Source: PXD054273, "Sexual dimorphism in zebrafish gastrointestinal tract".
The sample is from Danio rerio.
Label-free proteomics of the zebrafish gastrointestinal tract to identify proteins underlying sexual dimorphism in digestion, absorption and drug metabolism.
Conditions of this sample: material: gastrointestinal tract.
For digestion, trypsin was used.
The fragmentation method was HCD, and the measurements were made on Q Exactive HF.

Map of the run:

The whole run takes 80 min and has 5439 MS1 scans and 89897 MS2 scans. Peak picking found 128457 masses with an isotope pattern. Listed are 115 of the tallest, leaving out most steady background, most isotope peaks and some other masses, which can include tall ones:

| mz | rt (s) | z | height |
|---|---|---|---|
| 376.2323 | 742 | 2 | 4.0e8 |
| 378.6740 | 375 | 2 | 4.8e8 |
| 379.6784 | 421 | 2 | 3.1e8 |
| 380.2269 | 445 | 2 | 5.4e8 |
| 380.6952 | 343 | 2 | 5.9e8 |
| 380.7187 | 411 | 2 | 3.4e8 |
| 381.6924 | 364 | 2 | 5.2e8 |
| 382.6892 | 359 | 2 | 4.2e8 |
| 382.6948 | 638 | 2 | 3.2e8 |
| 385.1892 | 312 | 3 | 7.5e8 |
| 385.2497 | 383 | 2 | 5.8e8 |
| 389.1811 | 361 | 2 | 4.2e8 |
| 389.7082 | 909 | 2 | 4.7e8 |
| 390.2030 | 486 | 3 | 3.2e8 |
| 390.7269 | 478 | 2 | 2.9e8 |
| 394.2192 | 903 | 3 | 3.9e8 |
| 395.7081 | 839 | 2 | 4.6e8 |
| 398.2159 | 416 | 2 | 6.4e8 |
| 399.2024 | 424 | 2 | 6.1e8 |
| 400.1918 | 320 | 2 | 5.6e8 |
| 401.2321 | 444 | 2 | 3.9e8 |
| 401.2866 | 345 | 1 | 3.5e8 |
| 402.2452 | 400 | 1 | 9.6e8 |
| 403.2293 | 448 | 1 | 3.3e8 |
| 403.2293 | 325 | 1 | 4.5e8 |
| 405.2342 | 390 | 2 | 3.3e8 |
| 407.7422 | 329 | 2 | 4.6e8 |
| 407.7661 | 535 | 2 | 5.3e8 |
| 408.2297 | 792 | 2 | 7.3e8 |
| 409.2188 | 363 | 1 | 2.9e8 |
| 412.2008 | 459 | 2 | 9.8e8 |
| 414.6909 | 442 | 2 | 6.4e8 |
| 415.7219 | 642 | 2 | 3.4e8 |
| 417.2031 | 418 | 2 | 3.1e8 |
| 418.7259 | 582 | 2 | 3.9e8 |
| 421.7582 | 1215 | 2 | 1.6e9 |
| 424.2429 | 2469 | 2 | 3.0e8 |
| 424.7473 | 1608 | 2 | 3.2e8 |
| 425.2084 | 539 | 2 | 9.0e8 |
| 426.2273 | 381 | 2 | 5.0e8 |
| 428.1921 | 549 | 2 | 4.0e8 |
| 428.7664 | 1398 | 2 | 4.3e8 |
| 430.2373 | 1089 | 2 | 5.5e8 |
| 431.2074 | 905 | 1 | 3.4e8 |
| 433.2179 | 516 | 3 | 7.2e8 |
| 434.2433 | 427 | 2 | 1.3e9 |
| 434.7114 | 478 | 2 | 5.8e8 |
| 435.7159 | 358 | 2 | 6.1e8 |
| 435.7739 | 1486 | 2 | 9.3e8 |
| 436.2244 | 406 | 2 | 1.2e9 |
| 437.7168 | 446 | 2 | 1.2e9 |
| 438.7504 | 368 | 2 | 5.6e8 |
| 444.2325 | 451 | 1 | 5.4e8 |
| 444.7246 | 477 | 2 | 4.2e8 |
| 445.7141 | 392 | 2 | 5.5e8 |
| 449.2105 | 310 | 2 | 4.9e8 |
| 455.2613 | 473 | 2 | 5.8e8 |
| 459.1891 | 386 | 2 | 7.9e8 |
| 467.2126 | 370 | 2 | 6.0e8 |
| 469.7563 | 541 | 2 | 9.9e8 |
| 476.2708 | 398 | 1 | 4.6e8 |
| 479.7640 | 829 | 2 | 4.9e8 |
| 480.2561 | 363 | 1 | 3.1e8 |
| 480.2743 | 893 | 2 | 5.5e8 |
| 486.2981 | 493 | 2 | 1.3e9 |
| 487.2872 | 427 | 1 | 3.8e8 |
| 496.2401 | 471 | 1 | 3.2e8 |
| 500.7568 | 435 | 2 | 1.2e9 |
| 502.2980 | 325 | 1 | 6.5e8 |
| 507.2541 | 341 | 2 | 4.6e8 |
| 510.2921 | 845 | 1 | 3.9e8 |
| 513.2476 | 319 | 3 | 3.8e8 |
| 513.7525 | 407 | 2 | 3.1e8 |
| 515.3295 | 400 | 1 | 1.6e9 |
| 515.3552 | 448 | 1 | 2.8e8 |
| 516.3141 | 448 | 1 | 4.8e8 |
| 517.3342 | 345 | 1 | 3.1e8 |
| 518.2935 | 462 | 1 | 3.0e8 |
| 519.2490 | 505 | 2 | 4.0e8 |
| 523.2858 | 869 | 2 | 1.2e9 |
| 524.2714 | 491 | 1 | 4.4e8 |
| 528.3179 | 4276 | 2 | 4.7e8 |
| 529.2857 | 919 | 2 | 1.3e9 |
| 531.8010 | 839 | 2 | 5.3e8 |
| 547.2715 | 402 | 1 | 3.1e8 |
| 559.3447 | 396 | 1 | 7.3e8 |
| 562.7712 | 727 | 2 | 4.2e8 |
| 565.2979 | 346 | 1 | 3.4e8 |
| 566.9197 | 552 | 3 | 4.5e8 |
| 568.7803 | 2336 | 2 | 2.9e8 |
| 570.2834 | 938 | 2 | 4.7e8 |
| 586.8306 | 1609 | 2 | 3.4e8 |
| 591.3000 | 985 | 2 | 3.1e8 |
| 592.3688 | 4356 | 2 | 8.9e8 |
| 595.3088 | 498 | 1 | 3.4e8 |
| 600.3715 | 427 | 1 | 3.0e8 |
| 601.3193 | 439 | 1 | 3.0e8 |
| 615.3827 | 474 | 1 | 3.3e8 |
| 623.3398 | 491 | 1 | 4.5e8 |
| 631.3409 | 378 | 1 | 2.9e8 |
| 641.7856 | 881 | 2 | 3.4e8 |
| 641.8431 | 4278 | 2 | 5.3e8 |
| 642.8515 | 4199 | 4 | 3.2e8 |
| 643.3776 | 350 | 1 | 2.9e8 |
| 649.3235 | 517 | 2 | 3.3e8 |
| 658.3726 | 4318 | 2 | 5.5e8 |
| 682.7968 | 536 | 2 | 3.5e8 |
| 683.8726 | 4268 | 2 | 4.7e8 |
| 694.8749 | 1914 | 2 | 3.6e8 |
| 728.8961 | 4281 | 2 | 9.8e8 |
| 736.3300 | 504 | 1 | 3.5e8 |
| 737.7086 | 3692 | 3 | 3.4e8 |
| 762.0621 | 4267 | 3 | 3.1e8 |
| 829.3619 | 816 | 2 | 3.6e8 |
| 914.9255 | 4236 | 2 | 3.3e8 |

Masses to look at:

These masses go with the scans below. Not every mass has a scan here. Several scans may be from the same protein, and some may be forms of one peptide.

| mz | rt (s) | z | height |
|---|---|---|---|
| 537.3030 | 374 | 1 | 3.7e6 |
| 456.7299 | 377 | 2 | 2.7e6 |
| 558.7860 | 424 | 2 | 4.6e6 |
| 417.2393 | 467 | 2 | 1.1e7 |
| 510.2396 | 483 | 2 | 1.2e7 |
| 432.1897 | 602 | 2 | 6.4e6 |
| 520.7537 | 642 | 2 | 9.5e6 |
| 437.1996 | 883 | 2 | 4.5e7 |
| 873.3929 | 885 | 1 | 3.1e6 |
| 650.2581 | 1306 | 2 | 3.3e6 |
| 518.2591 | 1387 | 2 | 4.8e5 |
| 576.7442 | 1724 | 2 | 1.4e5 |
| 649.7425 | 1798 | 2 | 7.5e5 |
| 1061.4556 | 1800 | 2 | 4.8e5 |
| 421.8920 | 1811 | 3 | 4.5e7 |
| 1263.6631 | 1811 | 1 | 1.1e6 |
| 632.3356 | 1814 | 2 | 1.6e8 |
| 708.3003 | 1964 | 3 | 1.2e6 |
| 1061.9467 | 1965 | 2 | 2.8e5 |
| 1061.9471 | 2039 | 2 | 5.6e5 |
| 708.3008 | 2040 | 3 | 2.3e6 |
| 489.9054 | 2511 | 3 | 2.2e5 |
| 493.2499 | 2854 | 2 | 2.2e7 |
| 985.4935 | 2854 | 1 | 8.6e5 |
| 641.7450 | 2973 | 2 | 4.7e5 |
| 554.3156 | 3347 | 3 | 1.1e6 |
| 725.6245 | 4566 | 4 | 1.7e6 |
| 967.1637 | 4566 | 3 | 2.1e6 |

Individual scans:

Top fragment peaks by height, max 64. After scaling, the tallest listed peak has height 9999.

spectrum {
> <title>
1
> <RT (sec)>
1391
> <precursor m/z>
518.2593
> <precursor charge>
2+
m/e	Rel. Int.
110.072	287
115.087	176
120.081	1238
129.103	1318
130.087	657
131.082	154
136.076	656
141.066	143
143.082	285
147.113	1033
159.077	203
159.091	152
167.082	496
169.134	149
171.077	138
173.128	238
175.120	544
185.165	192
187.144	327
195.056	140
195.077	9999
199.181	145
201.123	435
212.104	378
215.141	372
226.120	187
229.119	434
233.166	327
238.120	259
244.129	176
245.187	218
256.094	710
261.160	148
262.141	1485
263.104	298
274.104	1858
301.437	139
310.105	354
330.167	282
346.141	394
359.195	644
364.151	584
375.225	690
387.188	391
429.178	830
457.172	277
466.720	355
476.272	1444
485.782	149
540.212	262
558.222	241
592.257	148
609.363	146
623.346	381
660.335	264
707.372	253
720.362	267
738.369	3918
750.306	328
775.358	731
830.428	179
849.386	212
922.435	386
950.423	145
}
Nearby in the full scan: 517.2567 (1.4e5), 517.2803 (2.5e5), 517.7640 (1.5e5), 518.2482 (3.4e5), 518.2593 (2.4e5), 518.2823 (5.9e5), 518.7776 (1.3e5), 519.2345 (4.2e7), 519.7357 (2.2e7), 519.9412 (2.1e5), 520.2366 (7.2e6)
Suggested sequence: IFDEVEQR (75%); or ITDKADMNK (5%)
From: DENN/MADD domain containing 2Da isoform X1 (dennd2da, A0AC58G895), if the peptide is right
Assignments, taking the likeliest candidate: y1 175.120, y5 660.335, y6 775.358, y7 922.435, b2 261.160, a2 233.166, Imm-F 120.081

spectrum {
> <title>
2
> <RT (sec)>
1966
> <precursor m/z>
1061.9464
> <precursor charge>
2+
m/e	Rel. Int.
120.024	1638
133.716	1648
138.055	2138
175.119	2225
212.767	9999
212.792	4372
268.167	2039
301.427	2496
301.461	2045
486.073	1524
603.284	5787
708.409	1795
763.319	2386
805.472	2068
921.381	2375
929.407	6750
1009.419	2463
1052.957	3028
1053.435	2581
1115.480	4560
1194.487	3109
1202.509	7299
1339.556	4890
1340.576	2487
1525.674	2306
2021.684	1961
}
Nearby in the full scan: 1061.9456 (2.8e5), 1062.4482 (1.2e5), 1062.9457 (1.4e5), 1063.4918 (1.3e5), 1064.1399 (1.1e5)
Suggested sequence: FEYSAWHSGEPNN(+0.98)GGNAER (90%)
From: Ladderlectin (eslec, A0AC58JG59)
Assignments: y1 175.119, y6 603.284, y9 929.407, y11 1115.480, y12 1202.509, y13 1339.556, y14(2+) 763.319, b7 921.381, b10 1194.487, precursor-H2O(2+) 1052.957, precursor-NH3(2+) 1053.435

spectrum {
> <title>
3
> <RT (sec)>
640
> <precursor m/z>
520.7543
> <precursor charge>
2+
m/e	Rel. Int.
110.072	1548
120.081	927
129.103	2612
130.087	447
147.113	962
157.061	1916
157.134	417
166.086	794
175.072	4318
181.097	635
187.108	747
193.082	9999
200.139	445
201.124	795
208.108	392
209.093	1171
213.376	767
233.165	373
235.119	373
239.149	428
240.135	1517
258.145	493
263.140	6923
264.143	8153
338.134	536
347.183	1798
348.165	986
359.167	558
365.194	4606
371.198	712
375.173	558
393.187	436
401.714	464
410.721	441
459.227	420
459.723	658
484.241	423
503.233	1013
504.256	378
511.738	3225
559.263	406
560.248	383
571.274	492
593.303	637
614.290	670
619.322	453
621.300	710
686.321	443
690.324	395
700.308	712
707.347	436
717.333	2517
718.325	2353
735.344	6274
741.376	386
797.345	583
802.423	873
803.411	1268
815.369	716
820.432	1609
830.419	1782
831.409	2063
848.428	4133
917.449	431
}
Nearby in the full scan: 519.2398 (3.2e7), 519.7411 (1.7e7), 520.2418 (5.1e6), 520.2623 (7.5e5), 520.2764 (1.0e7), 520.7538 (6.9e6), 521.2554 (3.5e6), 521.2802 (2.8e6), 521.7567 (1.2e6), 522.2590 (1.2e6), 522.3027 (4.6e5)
Suggested sequence: QVHPDTGISS (70%)
From: Histone cluster 1 H2A family member 4 (hist1h2a4, A0AC58IZF0) (or a close relative), if the peptide is right
Assignments: y2 193.082, b3 365.194, b7 735.344, b8 848.428, y2-H2O 175.072, b3-H2O 347.183, b3-NH3 348.165, b5-H2O 559.263, b5-NH3 560.248, b7-H2O 717.333, b7-NH3 718.325, b7-H2O(2+) 359.167, b8-H2O 830.419, b8-NH3 831.409, b9-H2O 917.449, b9-H2O(2+) 459.227, b9-NH3(2+) 459.723, a2 200.139, a7 707.347, a8 820.432, internal IS 201.124, internal HP 235.119, internal GIS-H2O 240.135, internal GIS 258.145, internal PDTGI 484.241, internal PDTGIS 571.274, Imm-H 110.072

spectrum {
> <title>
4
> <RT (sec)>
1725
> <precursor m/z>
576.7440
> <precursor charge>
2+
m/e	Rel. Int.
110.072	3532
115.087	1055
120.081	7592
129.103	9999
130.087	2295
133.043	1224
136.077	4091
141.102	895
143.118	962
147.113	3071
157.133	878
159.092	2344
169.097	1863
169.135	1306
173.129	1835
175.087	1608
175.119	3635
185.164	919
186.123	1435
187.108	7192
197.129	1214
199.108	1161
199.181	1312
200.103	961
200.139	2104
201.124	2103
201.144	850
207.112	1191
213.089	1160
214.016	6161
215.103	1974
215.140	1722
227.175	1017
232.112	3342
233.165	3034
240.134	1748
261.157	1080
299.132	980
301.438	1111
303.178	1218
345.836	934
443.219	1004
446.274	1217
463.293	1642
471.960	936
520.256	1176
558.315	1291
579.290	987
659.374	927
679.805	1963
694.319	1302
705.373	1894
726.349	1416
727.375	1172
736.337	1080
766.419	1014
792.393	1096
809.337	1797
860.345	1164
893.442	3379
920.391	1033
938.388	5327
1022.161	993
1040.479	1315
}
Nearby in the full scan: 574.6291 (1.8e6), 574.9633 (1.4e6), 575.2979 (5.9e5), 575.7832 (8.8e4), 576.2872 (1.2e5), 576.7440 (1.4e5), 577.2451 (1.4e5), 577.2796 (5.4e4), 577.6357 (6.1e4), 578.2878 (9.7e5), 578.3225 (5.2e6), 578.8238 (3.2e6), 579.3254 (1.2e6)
Suggested sequence: DVEDDFEQR (99%)
From: Serine/threonine-protein kinase LMTK2 (lmtk2, E7EZL0)
Assignments: y1 175.119, y2 303.178, y4 579.290, y5 694.319, y6 809.337, y7 938.388, b2 215.103, a2 187.108, Imm-F 120.081

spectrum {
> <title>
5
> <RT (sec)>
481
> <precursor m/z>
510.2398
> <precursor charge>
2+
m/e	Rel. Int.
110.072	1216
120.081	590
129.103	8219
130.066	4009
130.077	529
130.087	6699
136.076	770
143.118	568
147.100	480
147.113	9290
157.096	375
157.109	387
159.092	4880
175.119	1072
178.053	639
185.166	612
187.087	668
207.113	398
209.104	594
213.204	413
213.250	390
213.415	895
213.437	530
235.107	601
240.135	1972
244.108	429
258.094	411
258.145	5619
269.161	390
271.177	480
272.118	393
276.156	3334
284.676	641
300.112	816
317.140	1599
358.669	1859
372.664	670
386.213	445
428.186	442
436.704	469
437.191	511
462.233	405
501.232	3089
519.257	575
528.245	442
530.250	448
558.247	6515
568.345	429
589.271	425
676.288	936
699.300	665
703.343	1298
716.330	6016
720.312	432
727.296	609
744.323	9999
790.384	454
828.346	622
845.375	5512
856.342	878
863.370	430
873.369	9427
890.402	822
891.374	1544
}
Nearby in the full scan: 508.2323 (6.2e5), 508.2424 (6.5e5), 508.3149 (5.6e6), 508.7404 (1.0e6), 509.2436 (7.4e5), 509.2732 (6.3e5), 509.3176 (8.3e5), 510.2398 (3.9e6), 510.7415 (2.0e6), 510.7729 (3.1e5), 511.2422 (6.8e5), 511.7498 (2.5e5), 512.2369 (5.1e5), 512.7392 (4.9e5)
Suggested sequence: RC(+57.02)PSGWEK (99%)
From: Ladderlectin (eslec, A0AC58JG59)
Assignments: y1 147.113, y2 276.156, y3 462.233, y4 519.257, y6 703.343, y7 863.370, b2 317.140, b5 558.247, b6 744.323, b6(2+) 372.664, b7 873.369, b7(2+) 437.191, y1-H2O 129.103, y1-NH3 130.087, y2-H2O 258.145, b2-NH3 300.112, b6-NH3 727.296, b7-NH3 856.342, b7-H2O(2+) 428.186, a5 530.250, a6 716.330, a7 845.375, internal GW 244.108, internal C(+57.02)P 258.094, Imm-W 159.092

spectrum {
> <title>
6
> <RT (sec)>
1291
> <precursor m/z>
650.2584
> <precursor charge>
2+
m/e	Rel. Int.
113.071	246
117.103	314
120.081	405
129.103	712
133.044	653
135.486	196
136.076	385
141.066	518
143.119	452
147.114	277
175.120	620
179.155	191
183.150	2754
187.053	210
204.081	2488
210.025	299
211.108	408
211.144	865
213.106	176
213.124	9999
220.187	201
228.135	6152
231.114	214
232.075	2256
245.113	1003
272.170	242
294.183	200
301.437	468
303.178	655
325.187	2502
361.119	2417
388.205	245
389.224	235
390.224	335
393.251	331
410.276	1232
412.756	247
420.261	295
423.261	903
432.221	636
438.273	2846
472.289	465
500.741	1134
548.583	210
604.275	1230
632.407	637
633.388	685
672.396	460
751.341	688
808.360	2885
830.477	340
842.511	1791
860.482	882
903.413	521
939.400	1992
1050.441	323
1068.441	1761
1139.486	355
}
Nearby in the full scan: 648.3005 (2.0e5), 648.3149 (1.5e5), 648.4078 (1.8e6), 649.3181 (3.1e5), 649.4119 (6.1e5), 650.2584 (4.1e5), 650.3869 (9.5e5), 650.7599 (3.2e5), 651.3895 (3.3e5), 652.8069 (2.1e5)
Suggested sequence: C(+57.02)AEMGFGDEQR (99%)
From: Ladderlectin (eslec, A0AC58JG59)
Assignments: y1 175.120, y2 303.178, y3 432.221, y5 604.275, y6 751.341, y7 808.360, y8 939.400, y9 1068.441, y10 1139.486, b2 232.075, b3 361.119, y9-H2O 1050.441, a1 133.044, a2 204.081, Imm-F 120.081

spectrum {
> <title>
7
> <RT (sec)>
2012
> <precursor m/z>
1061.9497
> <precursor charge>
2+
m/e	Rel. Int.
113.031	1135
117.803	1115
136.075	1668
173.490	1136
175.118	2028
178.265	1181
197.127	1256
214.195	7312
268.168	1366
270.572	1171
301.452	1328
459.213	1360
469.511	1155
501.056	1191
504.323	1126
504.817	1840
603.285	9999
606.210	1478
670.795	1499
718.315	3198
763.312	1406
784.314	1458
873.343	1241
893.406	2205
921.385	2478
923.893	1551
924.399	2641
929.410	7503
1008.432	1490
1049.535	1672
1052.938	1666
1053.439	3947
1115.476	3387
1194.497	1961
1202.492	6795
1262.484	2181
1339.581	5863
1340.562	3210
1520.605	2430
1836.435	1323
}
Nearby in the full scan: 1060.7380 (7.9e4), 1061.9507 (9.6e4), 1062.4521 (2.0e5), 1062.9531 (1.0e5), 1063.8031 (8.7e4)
Same precursor as scan 2. The peaks in common include scan 2's b10, y1, y6, y9, y11, y12, y13 and y14(2+).
Suggested sequence: FEYSAWHSGEPNN(+0.98)GGNAER (99%)
From: Ladderlectin (eslec, A0AC58JG59)
Assignments: y1 175.118, y6 603.285, y7 718.315, y9 929.410, y11 1115.476, y12 1202.492, y13 1339.581, y14(2+) 763.312, y17(2+) 923.893, b7 921.385, b8 1008.432, b10 1194.497, b13 1520.605, precursor-H2O(2+) 1052.938, precursor-NH3(2+) 1053.439, Imm-Y 136.075, y17(2+) iso1 924.399

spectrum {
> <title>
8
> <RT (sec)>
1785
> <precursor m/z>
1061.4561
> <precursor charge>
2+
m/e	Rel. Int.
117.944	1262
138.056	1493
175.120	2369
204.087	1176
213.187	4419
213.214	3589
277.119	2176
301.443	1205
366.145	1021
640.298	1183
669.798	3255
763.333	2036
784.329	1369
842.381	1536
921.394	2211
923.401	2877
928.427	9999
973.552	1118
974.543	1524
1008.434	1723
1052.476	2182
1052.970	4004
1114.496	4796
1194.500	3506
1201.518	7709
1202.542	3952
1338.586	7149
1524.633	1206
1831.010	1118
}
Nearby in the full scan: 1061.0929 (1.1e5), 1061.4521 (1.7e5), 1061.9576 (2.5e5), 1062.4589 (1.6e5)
Relative to scan 2, this peptide measures about 0.98 Da lighter. Recurring here: that scan's b7, b10 and y1. Shifted by that mass: scan 2's y9 to 928.427, y11 to 1114.496, y12 to 1201.518, y13 to 1338.586.
Suggested sequence: FEYSAWHSGEPNNGGNAER (90%)
From: Ladderlectin (eslec, A0AC58JG59)
Assignments: y1 175.120, y9 928.427, y11 1114.496, y12 1201.518, y13 1338.586, y13(2+) 669.798, y14 1524.633, y17(2+) 923.401, b2 277.119, b6 784.329, b7 921.394, b8 1008.434, b10 1194.500

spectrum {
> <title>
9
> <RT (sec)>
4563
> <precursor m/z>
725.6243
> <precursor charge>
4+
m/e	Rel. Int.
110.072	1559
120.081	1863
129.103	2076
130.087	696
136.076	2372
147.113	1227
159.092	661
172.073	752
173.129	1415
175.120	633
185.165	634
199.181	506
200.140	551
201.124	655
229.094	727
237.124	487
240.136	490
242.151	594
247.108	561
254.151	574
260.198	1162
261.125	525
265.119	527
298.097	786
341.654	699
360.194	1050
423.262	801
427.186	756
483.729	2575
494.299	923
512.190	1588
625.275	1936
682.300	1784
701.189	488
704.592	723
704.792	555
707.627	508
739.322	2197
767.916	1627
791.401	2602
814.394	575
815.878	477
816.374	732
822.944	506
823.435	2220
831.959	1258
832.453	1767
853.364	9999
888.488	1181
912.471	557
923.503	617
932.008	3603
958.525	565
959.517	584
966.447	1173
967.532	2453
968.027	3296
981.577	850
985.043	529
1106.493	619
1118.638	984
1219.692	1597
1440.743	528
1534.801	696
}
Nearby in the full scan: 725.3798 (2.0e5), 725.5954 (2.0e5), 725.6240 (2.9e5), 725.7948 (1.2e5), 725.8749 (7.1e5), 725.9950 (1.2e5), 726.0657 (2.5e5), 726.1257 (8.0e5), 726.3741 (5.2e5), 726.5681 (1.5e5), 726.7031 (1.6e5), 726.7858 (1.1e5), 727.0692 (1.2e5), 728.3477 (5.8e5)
Suggested sequence: HC(+57.02)VDLGGNLASIQSDITHNFLIAYLK (99%)
From: Ladderlectin (eslec, A0AC58JG59)
Assignments: y1 147.113, y2 260.198, y3 423.262, y4 494.299, y8 981.577, y9 1118.638, y10 1219.692, y13(2+) 767.916, y14(2+) 831.959, y15(2+) 888.488, y16(2+) 932.008, y17(2+) 967.532, b2 298.097, b4 512.190, b5 625.275, b6 682.300, b6(2+) 341.654, b7 739.322, b8 853.364, b8(2+) 427.186, b9 966.447, b9(2+) 483.729, y1-H2O 129.103, y1-NH3 130.087, y14-H2O(2+) 822.944, y14-NH3(2+) 823.435, y16-NH3(2+) 923.503, y17-H2O(2+) 958.525, internal GN 172.073, internal SI-CO 173.129, internal SI 201.124, internal GGN 229.094, internal IQ 242.151, Imm-H 110.072, Imm-F 120.081, Imm-Y 136.076, y14(2+) iso1 832.453, y17(2+) iso1 968.027

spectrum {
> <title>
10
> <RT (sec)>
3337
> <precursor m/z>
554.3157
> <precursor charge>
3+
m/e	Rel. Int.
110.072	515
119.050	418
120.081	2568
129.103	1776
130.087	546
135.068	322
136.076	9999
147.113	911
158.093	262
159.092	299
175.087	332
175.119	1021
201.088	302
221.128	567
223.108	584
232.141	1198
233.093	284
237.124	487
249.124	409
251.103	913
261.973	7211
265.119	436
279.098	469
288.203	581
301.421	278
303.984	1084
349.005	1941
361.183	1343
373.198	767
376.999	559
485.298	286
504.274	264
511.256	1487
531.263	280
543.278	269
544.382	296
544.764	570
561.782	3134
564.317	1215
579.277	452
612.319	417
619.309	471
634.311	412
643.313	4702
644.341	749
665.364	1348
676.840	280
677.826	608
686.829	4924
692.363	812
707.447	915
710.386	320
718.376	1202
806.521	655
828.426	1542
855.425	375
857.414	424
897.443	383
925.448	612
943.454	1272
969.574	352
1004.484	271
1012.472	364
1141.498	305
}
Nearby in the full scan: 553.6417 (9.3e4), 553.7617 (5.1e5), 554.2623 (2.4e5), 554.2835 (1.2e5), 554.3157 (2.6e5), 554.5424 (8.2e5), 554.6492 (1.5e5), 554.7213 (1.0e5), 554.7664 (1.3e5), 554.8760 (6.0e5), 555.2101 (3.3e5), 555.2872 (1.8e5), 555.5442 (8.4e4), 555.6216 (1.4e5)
Suggested sequence: KESYAIYVYK(+57.02)VLK (70%)
From: Histone cluster 1 H2A family member 4 (hist1h2a4, A0AC58IZF0) (or a close relative), if the peptide is right
Assignments: y1 147.113, y4 544.382, y5 707.447, y6 806.521, y7 969.574, b5 579.277, b6 692.363, b7 855.425, y1-H2O 129.103, y1-NH3 130.087, internal YAIY 511.256, Imm-Y 136.076

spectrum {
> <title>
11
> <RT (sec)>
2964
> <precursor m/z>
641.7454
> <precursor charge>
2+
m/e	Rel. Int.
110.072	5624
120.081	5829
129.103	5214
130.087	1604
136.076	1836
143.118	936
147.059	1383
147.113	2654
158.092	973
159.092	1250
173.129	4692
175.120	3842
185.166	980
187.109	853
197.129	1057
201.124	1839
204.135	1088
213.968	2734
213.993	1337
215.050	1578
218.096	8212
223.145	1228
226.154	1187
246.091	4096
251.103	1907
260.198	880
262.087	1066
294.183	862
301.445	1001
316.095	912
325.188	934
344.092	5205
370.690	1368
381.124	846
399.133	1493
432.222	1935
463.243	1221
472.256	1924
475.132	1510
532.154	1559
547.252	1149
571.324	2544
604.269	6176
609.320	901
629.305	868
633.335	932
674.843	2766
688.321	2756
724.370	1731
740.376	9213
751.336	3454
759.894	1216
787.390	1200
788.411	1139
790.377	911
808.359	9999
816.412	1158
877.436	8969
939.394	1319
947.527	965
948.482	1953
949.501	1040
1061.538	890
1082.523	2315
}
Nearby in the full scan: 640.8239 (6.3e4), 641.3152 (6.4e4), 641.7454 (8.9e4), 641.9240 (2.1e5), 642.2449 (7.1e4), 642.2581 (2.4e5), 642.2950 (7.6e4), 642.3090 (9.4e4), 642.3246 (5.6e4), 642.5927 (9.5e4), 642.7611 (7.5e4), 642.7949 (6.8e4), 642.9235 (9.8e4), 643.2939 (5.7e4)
Relative to scan 6, this peptide measures about 17.03 Da lighter. Recurring here: that scan's y1, y3, y5, y6, y7 and y8. Shifted by that mass: scan 6's b2 to 215.050, b3 to 344.092.
Suggested sequence: C(+39.99)AEMGFGDEQR (75%)
From: Ladderlectin (eslec, A0AC58JG59), if the peptide is right
Assignments: y1 175.120, y3 432.222, y4 547.252, y5 604.269, y6 751.336, y7 808.359, y8 939.394, b2 215.050, b3 344.092, b4 475.132, b5 532.154, y1-NH3 158.092, a3 316.095, Imm-F 120.081

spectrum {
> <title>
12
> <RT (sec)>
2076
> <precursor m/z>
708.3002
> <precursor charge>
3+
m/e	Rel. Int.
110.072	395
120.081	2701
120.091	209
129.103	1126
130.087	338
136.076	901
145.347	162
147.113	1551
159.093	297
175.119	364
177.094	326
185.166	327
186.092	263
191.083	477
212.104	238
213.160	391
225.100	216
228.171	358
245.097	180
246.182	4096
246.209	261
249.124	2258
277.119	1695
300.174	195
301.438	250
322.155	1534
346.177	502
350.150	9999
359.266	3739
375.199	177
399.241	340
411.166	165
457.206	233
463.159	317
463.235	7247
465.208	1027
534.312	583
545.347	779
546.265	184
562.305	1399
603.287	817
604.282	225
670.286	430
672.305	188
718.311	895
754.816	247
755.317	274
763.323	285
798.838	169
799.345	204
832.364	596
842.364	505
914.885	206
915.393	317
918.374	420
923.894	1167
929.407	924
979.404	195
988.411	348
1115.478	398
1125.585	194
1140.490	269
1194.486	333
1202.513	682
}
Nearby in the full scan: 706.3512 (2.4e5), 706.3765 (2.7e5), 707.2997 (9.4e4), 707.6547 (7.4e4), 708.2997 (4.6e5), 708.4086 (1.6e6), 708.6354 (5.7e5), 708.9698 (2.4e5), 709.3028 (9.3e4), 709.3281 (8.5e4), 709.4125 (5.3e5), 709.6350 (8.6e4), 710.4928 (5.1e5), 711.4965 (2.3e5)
The same neutral mass as scan 2, in a different charge state, but 2 min later. Recurring here: scan 2's b10, y1, y6, y9, y11, y12 and y14(2+).
Suggested sequence: FEYSAWHSGEPNN(+0.98)GGNAER (98%)
From: Ladderlectin (eslec, A0AC58JG59)
Assignments: y1 175.119, y3 375.199, y5 546.265, y6 603.287, y7 718.311, y8 832.364, y9 929.407, y9(2+) 465.208, y11 1115.478, y12 1202.513, y13(2+) 670.286, y14(2+) 763.323, y15(2+) 798.838, y16(2+) 842.364, y17(2+) 923.894, y18(2+) 988.411, b2 277.119, b10 1194.486, y14-NH3(2+) 754.816, y17-H2O(2+) 914.885, y17-NH3(2+) 915.393, y18-H2O(2+) 979.404, a2 249.124, internal HSGE 411.166, Imm-H 110.072, Imm-F 120.081, Imm-Y 136.076, Imm-W 159.093, y14-NH3(2+) iso1 755.317, y15(2+) iso1 799.345

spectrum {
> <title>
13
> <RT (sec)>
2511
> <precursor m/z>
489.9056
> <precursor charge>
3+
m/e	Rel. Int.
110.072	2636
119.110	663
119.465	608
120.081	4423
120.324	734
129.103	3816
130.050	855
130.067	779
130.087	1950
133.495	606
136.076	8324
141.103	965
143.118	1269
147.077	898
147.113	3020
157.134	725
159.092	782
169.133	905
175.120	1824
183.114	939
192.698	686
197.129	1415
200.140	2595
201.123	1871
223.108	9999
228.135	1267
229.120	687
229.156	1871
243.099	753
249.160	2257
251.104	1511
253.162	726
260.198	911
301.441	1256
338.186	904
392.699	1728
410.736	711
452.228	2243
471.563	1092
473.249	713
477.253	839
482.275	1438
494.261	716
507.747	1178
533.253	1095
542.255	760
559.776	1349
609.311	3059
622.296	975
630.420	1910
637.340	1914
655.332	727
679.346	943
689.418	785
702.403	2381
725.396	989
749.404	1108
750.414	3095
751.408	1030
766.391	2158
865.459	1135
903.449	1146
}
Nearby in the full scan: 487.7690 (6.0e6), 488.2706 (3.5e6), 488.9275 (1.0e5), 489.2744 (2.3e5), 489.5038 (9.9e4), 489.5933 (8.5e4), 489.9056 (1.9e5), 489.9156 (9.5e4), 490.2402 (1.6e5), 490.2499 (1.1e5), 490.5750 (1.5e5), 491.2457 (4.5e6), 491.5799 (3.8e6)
Suggested sequence: SYVSQHEWLYR (99%)
From: Serine/threonine-protein kinase LMTK2 (lmtk2, E7EZL0)
Assignments: y1 175.120, y2 338.186, y4 637.340, y5 766.391, y6 903.449, y6(2+) 452.228, y8(2+) 559.776, y9(2+) 609.311, b2 251.104, y7-NH3(2+) 507.747, a2 223.108, Imm-H 110.072, Imm-Y 136.076, Imm-W 159.092

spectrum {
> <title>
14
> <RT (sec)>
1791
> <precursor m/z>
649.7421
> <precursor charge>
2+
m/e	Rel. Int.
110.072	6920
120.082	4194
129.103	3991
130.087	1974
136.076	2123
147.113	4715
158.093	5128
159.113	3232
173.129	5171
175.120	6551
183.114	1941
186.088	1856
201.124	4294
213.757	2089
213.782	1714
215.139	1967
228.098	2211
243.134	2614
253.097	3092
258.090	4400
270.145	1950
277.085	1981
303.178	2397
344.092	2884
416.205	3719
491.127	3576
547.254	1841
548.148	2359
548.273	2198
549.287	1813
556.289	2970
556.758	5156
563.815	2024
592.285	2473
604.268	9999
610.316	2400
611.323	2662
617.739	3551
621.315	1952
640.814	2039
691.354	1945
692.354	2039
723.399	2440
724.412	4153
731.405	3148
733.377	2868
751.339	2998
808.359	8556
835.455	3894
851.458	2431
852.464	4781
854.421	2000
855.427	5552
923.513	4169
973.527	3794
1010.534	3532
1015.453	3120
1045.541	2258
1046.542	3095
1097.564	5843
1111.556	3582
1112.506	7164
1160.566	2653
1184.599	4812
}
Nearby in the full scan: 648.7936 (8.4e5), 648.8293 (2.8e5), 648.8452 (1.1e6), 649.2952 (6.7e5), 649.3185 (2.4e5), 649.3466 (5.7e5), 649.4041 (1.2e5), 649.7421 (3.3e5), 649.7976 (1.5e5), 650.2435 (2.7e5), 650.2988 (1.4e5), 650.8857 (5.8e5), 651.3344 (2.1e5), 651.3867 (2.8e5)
Against scan 6, the neutral mass is about 1.03 Da lighter. Shared peaks include scan 6's y1, y2, y5, y6 and y7.
Suggested sequence: C(+39.99)AEM(+15.99)GFGDEQR (70%)
From: Ladderlectin (eslec, A0AC58JG59), if the peptide is right
Assignments: y1 175.120, y2 303.178, y4 547.254, y5 604.268, y6 751.339, y7 808.359, b3 344.092, b4 491.127, b5 548.148, y1-NH3 158.093, Imm-F 120.082

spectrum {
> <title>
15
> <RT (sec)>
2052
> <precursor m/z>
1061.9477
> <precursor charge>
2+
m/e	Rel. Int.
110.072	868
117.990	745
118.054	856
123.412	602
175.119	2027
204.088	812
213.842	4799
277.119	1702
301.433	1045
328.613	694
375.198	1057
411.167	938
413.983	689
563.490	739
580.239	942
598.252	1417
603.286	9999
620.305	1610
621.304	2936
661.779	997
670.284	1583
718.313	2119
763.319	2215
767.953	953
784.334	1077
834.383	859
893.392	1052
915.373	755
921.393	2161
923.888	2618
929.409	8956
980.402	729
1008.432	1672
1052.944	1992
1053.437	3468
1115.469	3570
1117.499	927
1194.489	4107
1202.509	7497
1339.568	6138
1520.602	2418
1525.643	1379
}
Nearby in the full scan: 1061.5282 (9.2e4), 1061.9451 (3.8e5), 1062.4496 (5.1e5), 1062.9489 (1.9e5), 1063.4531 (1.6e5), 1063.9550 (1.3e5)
The same neutral mass as scan 12, in a different charge state and at about the same time. Recurring here: that scan's y6, y7, y9, y11, y12, y13(2+), y14(2+) and y17(2+).
Suggested sequence: FEYSAWHSGEPNN(+0.98)GGNAER (99%)
From: Ladderlectin (eslec, A0AC58JG59)
Assignments: y1 175.119, y3 375.198, y6 603.286, y7 718.313, y9 929.409, y11 1115.469, y12 1202.509, y13 1339.568, y13(2+) 670.284, y14 1525.643, y14(2+) 763.319, y17(2+) 923.888, b2 277.119, b5 598.252, b6 784.334, b7 921.393, b8 1008.432, b10 1194.489, b13 1520.602, y13-NH3(2+) 661.779, y17-NH3(2+) 915.373, b5-H2O 580.239, a7 893.392, precursor-H2O(2+) 1052.944, precursor-NH3(2+) 1053.437, Imm-H 110.072

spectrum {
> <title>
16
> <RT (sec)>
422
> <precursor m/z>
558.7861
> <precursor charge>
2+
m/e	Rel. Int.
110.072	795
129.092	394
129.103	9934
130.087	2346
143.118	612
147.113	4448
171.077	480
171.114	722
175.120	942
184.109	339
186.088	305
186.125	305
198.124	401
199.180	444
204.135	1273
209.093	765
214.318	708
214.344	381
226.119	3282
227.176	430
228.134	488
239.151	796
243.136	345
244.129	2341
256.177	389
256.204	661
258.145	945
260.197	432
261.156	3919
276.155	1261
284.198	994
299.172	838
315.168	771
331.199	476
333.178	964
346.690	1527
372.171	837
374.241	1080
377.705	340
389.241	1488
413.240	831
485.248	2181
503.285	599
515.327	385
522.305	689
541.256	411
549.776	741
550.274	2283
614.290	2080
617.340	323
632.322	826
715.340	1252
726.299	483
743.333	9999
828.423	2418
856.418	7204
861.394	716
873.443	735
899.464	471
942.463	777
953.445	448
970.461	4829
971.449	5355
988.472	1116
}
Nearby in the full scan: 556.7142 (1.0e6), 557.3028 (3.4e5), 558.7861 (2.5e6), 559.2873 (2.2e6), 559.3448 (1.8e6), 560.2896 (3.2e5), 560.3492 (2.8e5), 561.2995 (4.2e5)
Suggested sequence: VRNDEELNK (99%)
From: Histone cluster 1 H2A family member 4 (hist1h2a4, A0AC58IZF0)
Assignments: y1 147.113, y2 261.156, y3 374.241, y4 503.285, y5 632.322, y7 861.394, b2 256.177, b4 485.248, b5 614.290, b6 743.333, b6(2+) 372.171, b7 856.418, b8 970.461, y1-H2O 129.103, y1-NH3 130.087, y2-NH3 244.129, b2-NH3 239.151, a6 715.340, a7 828.423, a8 942.463, precursor-NH3(2+) 550.274, internal LN 228.134, internal EL 243.136

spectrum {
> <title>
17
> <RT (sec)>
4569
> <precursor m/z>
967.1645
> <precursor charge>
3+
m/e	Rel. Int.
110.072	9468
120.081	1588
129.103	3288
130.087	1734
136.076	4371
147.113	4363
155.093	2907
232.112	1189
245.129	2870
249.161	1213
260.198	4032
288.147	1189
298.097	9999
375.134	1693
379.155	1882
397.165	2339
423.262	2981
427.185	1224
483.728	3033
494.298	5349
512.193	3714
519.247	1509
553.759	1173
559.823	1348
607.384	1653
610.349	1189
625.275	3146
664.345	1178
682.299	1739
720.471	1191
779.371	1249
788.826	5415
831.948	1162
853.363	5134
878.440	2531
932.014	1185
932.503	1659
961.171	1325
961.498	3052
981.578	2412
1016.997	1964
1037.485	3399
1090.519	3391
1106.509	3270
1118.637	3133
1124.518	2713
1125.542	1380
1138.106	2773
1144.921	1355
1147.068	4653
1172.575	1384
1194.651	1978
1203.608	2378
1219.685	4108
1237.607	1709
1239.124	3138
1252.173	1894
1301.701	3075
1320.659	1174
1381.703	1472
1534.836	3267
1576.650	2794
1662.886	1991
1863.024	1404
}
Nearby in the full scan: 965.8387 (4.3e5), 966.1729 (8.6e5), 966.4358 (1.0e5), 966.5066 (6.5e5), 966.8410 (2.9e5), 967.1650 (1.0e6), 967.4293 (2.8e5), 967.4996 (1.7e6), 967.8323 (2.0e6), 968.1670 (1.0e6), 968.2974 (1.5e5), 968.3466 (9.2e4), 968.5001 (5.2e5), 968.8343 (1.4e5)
The same neutral mass as scan 9, at another charge and at about the same time. Shared peaks include scan 9's y2, y3, y4, y8, y9, y10, y14(2+) and y16(2+).
Suggested sequence: HC(+57.02)VDLGGNLASIQSDITHNFLIAYLK (99%)
From: Ladderlectin (eslec, A0AC58JG59)
Assignments: y1 147.113, y2 260.198, y3 423.262, y4 494.298, y5 607.384, y6 720.471, y8 981.578, y9 1118.637, y9(2+) 559.823, y10 1219.685, y10(2+) 610.349, y13 1534.836, y14 1662.886, y14(2+) 831.948, y16 1863.024, y16(2+) 932.014, y21(2+) 1138.106, y22(2+) 1194.651, y23(2+) 1252.173, y24(2+) 1301.701, y25(2+) 1381.703, b2 298.097, b3 397.165, b4 512.193, b5 625.275, b6 682.299, b8 853.363, b8(2+) 427.185, b9(2+) 483.728, b10 1037.485, b10(2+) 519.247, b11 1124.518, b12 1237.607, b20(2+) 1090.519, b21(2+) 1147.068, b22(2+) 1203.608, b23(2+) 1239.124, b24(2+) 1320.659, y1-H2O 129.103, y1-NH3 130.087, b3-H2O 379.155, b11-H2O 1106.509, b11-H2O(2+) 553.759, precursor-H2O(3+) 961.171, precursor-NH3(3+) 961.498, internal C(+57.02)VD 375.134, Imm-H 110.072, Imm-F 120.081, Imm-Y 136.076

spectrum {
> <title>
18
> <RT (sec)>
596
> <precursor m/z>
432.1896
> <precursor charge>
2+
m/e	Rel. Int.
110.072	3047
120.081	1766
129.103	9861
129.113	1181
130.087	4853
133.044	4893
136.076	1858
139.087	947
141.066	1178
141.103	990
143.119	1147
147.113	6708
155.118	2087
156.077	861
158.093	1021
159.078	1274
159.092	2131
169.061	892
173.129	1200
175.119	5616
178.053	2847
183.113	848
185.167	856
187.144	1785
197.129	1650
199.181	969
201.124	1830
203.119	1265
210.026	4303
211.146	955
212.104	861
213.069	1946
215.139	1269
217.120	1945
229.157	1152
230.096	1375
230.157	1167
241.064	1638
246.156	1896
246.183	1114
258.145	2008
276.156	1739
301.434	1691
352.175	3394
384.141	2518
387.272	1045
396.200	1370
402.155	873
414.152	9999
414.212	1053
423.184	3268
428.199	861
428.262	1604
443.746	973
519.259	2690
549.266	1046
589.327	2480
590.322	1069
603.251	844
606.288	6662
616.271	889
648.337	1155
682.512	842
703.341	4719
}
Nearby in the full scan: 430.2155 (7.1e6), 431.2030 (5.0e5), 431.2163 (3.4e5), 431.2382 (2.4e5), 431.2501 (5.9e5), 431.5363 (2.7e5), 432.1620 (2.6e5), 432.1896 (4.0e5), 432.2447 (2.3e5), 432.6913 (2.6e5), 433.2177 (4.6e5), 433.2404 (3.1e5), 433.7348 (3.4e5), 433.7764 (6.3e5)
Against scan 5, this peptide measures about 156.10 Da lighter. Shared peaks include that scan's y1, y2, y4 and y6.
Suggested sequence: C(+57.02)PSGWEK (95%)
From: Ladderlectin (eslec, A0AC58JG59)
Assignments: y1 147.113, y2 276.156, y4 519.259, y5 606.288, y6 703.341, y6(2+) 352.175, y1-H2O 129.103, y1-NH3 130.087, y2-H2O 258.145, a1 133.044, a2 230.096, precursor-H2O(2+) 423.184, Imm-W 159.092

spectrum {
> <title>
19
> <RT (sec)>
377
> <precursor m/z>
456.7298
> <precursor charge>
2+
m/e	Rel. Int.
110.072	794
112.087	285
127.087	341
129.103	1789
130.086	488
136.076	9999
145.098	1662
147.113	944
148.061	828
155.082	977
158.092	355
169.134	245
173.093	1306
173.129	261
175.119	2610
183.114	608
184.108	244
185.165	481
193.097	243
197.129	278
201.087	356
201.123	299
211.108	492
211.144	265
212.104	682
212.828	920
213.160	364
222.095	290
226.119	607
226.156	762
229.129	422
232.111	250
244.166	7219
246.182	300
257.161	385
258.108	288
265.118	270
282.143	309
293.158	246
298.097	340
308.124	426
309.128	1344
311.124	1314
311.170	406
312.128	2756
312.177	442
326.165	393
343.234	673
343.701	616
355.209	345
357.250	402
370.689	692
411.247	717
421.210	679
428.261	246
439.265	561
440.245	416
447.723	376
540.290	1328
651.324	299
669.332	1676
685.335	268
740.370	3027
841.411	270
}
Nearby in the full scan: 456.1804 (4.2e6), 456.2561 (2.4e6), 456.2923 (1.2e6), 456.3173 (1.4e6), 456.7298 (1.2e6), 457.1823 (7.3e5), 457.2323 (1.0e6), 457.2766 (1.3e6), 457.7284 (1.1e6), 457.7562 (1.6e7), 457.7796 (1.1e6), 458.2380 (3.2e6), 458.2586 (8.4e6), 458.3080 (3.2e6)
Suggested sequence: ATAEEVHR (99%)
From: Serine/threonine-protein kinase LMTK2 (lmtk2, E7EZL0)
Assignments: y1 175.119, y2 312.177, y3 411.247, y4 540.290, y5 669.332, y6 740.370, y6(2+) 370.689, y7 841.411, y7(2+) 421.210, b2 173.093, y1-NH3 158.092, y5-H2O 651.324, y5-H2O(2+) 326.165, b2-H2O 155.082, b3-H2O 226.119, a2 145.098, precursor-H2O(2+) 447.723, Imm-H 110.072, Imm-R-NH3 112.087

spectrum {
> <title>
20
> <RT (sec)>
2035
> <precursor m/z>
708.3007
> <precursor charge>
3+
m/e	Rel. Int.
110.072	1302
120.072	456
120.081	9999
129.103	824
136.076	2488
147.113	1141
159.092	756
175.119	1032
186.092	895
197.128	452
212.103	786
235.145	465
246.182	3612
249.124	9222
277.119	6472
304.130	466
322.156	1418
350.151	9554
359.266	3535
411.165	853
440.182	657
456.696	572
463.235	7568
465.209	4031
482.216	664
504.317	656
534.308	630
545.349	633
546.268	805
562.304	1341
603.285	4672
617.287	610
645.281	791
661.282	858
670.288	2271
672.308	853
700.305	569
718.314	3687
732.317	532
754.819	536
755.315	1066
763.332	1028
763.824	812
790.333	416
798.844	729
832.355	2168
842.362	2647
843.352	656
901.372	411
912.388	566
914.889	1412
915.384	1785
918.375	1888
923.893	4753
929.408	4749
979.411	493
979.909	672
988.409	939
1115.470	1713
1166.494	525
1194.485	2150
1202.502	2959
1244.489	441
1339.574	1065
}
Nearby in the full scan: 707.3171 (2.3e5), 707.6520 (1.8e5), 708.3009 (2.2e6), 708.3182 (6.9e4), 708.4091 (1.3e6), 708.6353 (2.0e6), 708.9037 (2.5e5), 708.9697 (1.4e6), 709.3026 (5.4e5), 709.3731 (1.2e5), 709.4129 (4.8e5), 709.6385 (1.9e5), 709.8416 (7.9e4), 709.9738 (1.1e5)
The same neutral mass as scan 15, at another charge and at about the same time. The peaks in common include scan 15's y7, y9, y11, y12, y13, y13(2+), y14(2+) and y17(2+).
Suggested sequence: FEYSAWHSGEPNN(+0.98)GGNAER (99%)
From: Ladderlectin (eslec, A0AC58JG59)
Assignments: y1 175.119, y5 546.268, y6 603.285, y7 718.314, y8 832.355, y9 929.408, y9(2+) 465.209, y11 1115.470, y12 1202.502, y13 1339.574, y13(2+) 670.288, y14(2+) 763.332, y15(2+) 798.844, y16(2+) 842.362, y17(2+) 923.893, y18(2+) 988.409, b2 277.119, b3 440.182, b10 1194.485, y7-H2O 700.305, y9-NH3 912.388, y9-NH3(2+) 456.696, y13-H2O(2+) 661.282, y14-NH3(2+) 754.819, y15-NH3(2+) 790.333, y17-H2O(2+) 914.889, y17-NH3(2+) 915.384, y18-H2O(2+) 979.411, y18-NH3(2+) 979.909, b17-H2O(2+) 901.372, a2 249.124, a10 1166.494, internal PN 212.103, internal HSGE 411.165, internal SAWH 482.216, Imm-H 110.072, Imm-F 120.081, Imm-Y 136.076, Imm-W 159.092

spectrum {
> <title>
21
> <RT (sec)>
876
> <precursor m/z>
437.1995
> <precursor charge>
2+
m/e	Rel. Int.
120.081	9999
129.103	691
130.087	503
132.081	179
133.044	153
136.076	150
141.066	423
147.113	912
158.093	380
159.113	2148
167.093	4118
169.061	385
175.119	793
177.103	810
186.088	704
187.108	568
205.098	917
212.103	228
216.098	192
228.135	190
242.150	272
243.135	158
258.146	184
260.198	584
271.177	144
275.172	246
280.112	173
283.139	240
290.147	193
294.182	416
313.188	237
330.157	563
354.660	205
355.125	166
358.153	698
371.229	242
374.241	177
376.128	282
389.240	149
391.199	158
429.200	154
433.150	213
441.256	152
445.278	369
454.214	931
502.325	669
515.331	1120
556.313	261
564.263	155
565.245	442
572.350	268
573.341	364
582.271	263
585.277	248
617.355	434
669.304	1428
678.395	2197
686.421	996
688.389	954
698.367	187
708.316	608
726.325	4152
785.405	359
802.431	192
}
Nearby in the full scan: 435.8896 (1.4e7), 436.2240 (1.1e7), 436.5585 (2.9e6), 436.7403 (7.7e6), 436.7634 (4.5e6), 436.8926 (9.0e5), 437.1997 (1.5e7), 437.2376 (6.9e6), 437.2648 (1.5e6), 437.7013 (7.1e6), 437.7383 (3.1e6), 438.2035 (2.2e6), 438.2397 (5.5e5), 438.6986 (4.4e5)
Suggested sequence: FGSQC(+57.02)FK (99%)
From: Ladderlectin (eslec, A0AC58JG59)
Assignments: y1 147.113, y2 294.182, y3 454.214, y4 582.271, y5 669.304, y6 726.325, b2 205.098, y1-H2O 129.103, y1-NH3 130.087, y4-H2O 564.263, y4-NH3 565.245, y6-H2O 708.316, y6-H2O(2+) 354.660, a2 177.103, internal SQ 216.098, internal SQC(+57.02) 376.128, internal GSQC(+57.02) 433.150, Imm-F 120.081, Imm-C(cam) 133.044

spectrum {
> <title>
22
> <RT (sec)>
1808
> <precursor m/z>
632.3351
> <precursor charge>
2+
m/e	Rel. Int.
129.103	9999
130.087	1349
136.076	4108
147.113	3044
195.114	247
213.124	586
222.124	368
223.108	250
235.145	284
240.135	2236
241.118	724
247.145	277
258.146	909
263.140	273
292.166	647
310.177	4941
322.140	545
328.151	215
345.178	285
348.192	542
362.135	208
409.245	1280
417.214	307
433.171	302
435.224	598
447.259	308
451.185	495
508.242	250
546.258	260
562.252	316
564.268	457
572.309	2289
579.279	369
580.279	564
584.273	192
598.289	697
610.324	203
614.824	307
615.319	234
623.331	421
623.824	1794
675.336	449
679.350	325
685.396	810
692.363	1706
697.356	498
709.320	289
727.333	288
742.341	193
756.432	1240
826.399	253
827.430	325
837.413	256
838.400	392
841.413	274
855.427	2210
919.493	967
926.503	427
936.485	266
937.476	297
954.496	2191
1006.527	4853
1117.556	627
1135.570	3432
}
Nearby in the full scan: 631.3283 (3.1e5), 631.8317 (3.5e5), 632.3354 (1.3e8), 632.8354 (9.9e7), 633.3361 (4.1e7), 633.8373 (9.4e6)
Suggested sequence: KESYAIYVYK (99%)
From: Histone cluster 1 H2A family member 4 (hist1h2a4, A0AC58IZF0) (or a close relative)
Assignments: y1 147.113, y2 310.177, y3 409.245, y4 572.309, y5 685.396, y6 756.432, y7 919.493, y8 1006.527, y9 1135.570, b2 258.146, b3 345.178, b4 508.242, b5 579.279, b6 692.363, b7 855.427, b8 954.496, b9 1117.556, y1-H2O 129.103, y1-NH3 130.087, y2-H2O 292.166, b2-H2O 240.135, b2-NH3 241.118, b3-NH3 328.151, b5-NH3 562.252, b6-NH3 675.336, b7-H2O 837.413, b7-NH3 838.400, b8-H2O 936.485, b8-NH3 937.476, a7 827.430, a8 926.503, precursor-H2O(2+) 623.331, precursor-NH3(2+) 623.824, internal YV-CO 235.145, internal YV 263.140, internal SYA 322.140, internal YAI 348.192, internal SYAI 435.224, internal AIYV 447.259, internal ESYA 451.185, Imm-Y 136.076

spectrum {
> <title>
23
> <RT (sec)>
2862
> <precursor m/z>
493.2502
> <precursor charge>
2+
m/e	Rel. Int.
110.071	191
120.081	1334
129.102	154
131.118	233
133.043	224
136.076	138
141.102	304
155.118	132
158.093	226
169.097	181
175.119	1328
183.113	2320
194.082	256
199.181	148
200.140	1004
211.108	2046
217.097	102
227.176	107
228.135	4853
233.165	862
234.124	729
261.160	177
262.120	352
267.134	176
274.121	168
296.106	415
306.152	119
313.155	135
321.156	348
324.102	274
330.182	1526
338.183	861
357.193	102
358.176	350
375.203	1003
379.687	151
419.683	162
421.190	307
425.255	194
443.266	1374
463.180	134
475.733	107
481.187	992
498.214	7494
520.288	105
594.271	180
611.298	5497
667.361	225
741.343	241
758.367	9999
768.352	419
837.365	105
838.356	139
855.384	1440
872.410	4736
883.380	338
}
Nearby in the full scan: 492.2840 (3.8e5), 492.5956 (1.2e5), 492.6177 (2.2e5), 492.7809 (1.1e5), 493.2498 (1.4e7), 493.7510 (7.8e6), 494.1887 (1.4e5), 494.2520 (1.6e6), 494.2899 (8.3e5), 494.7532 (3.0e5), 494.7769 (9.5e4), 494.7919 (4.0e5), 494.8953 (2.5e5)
Suggested sequence: LNFIC(+57.02)YR (99%)
From: Ladderlectin (eslec, A0AC58JG59)
Assignments: y1 175.119, y2 338.183, y3 498.214, y4 611.298, y4(2+) 306.152, y5 758.367, y5(2+) 379.687, y6 872.410, b2 228.135, b3 375.203, y1-NH3 158.093, y2-NH3 321.156, y3-NH3 481.187, y4-NH3 594.271, y5-NH3 741.343, y6-NH3 855.384, b2-NH3 211.108, b3-H2O 357.193, b3-NH3 358.176, a2 200.140, internal FI-CO 233.165, internal NF-CO 234.124, internal FI 261.160, internal NF 262.120, internal IC(+57.02) 274.121, internal C(+57.02)Y-CO 296.106, internal C(+57.02)Y 324.102, internal FIC(+57.02) 421.190, Imm-F 120.081, Imm-C(cam) 133.043, Imm-Y 136.076

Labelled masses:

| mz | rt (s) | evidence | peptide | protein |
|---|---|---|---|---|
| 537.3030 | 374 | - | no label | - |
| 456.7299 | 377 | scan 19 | ATAEEVHR | lmtk2 |
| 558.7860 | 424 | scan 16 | VRNDEELNK | hist1h2a4 |
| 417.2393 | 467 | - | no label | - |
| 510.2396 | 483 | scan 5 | RC(+57.02)PSGWEK | eslec |
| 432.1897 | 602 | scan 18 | C(+57.02)PSGWEK | eslec |
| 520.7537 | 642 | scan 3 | QVHPDTGISS (uncertain) | hist1h2a4 (or a close relative), if the peptide is right |
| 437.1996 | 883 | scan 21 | FGSQC(+57.02)FK | eslec |
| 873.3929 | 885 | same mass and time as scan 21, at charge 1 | FGSQC(+57.02)FK | eslec |
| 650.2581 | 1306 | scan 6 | C(+57.02)AEMGFGDEQR | eslec |
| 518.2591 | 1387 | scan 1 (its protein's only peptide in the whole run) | IFDEVEQR (uncertain) | dennd2da, if the peptide is right (rests on one peptide) |
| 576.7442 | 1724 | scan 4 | DVEDDFEQR | lmtk2 |
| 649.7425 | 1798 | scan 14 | C(+39.99)AEM(+15.99)GFGDEQR (uncertain) | eslec, if the peptide is right |
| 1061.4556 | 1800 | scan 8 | FEYSAWHSGEPNNGGNAER | eslec |
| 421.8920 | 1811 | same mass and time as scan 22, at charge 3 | KESYAIYVYK | hist1h2a4 (or a close relative) |
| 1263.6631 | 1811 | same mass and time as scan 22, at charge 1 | KESYAIYVYK | hist1h2a4 (or a close relative) |
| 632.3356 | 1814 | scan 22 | KESYAIYVYK | hist1h2a4 (or a close relative) |
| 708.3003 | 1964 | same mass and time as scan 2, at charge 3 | FEYSAWHSGEPNN(+0.98)GGNAER | eslec |
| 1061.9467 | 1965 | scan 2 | FEYSAWHSGEPNN(+0.98)GGNAER | eslec |
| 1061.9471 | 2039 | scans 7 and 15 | FEYSAWHSGEPNN(+0.98)GGNAER | eslec |
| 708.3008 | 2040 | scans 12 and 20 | FEYSAWHSGEPNN(+0.98)GGNAER | eslec |
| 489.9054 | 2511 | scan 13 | SYVSQHEWLYR | lmtk2 |
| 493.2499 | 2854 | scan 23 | LNFIC(+57.02)YR | eslec |
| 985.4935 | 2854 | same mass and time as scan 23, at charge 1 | LNFIC(+57.02)YR | eslec |
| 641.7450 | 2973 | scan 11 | C(+39.99)AEMGFGDEQR (uncertain) | eslec, if the peptide is right |
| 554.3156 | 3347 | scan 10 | KESYAIYVYK(+57.02)VLK (uncertain) | hist1h2a4 (or a close relative), if the peptide is right |
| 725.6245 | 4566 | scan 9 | HC(+57.02)VDLGGNLASIQSDITHNFLIAYLK | eslec |
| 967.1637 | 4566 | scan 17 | HC(+57.02)VDLGGNLASIQSDITHNFLIAYLK | eslec |

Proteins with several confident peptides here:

- Scans 2, 5, 6, 7, 8, 9, 12, 15, 17, 18, 20, 21 and 23: 7 peptides of Ladderlectin (eslec, A0AC58JG59). These scans cover residues 27-41, 55-80, 110-139 and 149-155 of its 161 residues. Scans 11 and 14 may belong here too.
- Scans 4, 13 and 19: 3 peptides of Serine/threonine-protein kinase LMTK2 (lmtk2, E7EZL0). These scans cover residues 222-232, 395-402 and 414-422 of its 1446 residues.
- Scans 16 and 22: 2 peptides of Histone cluster 1 H2A family member 4 (hist1h2a4, A0AC58IZF0). These scans cover residues 88-96 and 157-166 of its 398 residues. 1 of the peptides could also come from a close relative. Scans 3 and 10 may belong here too.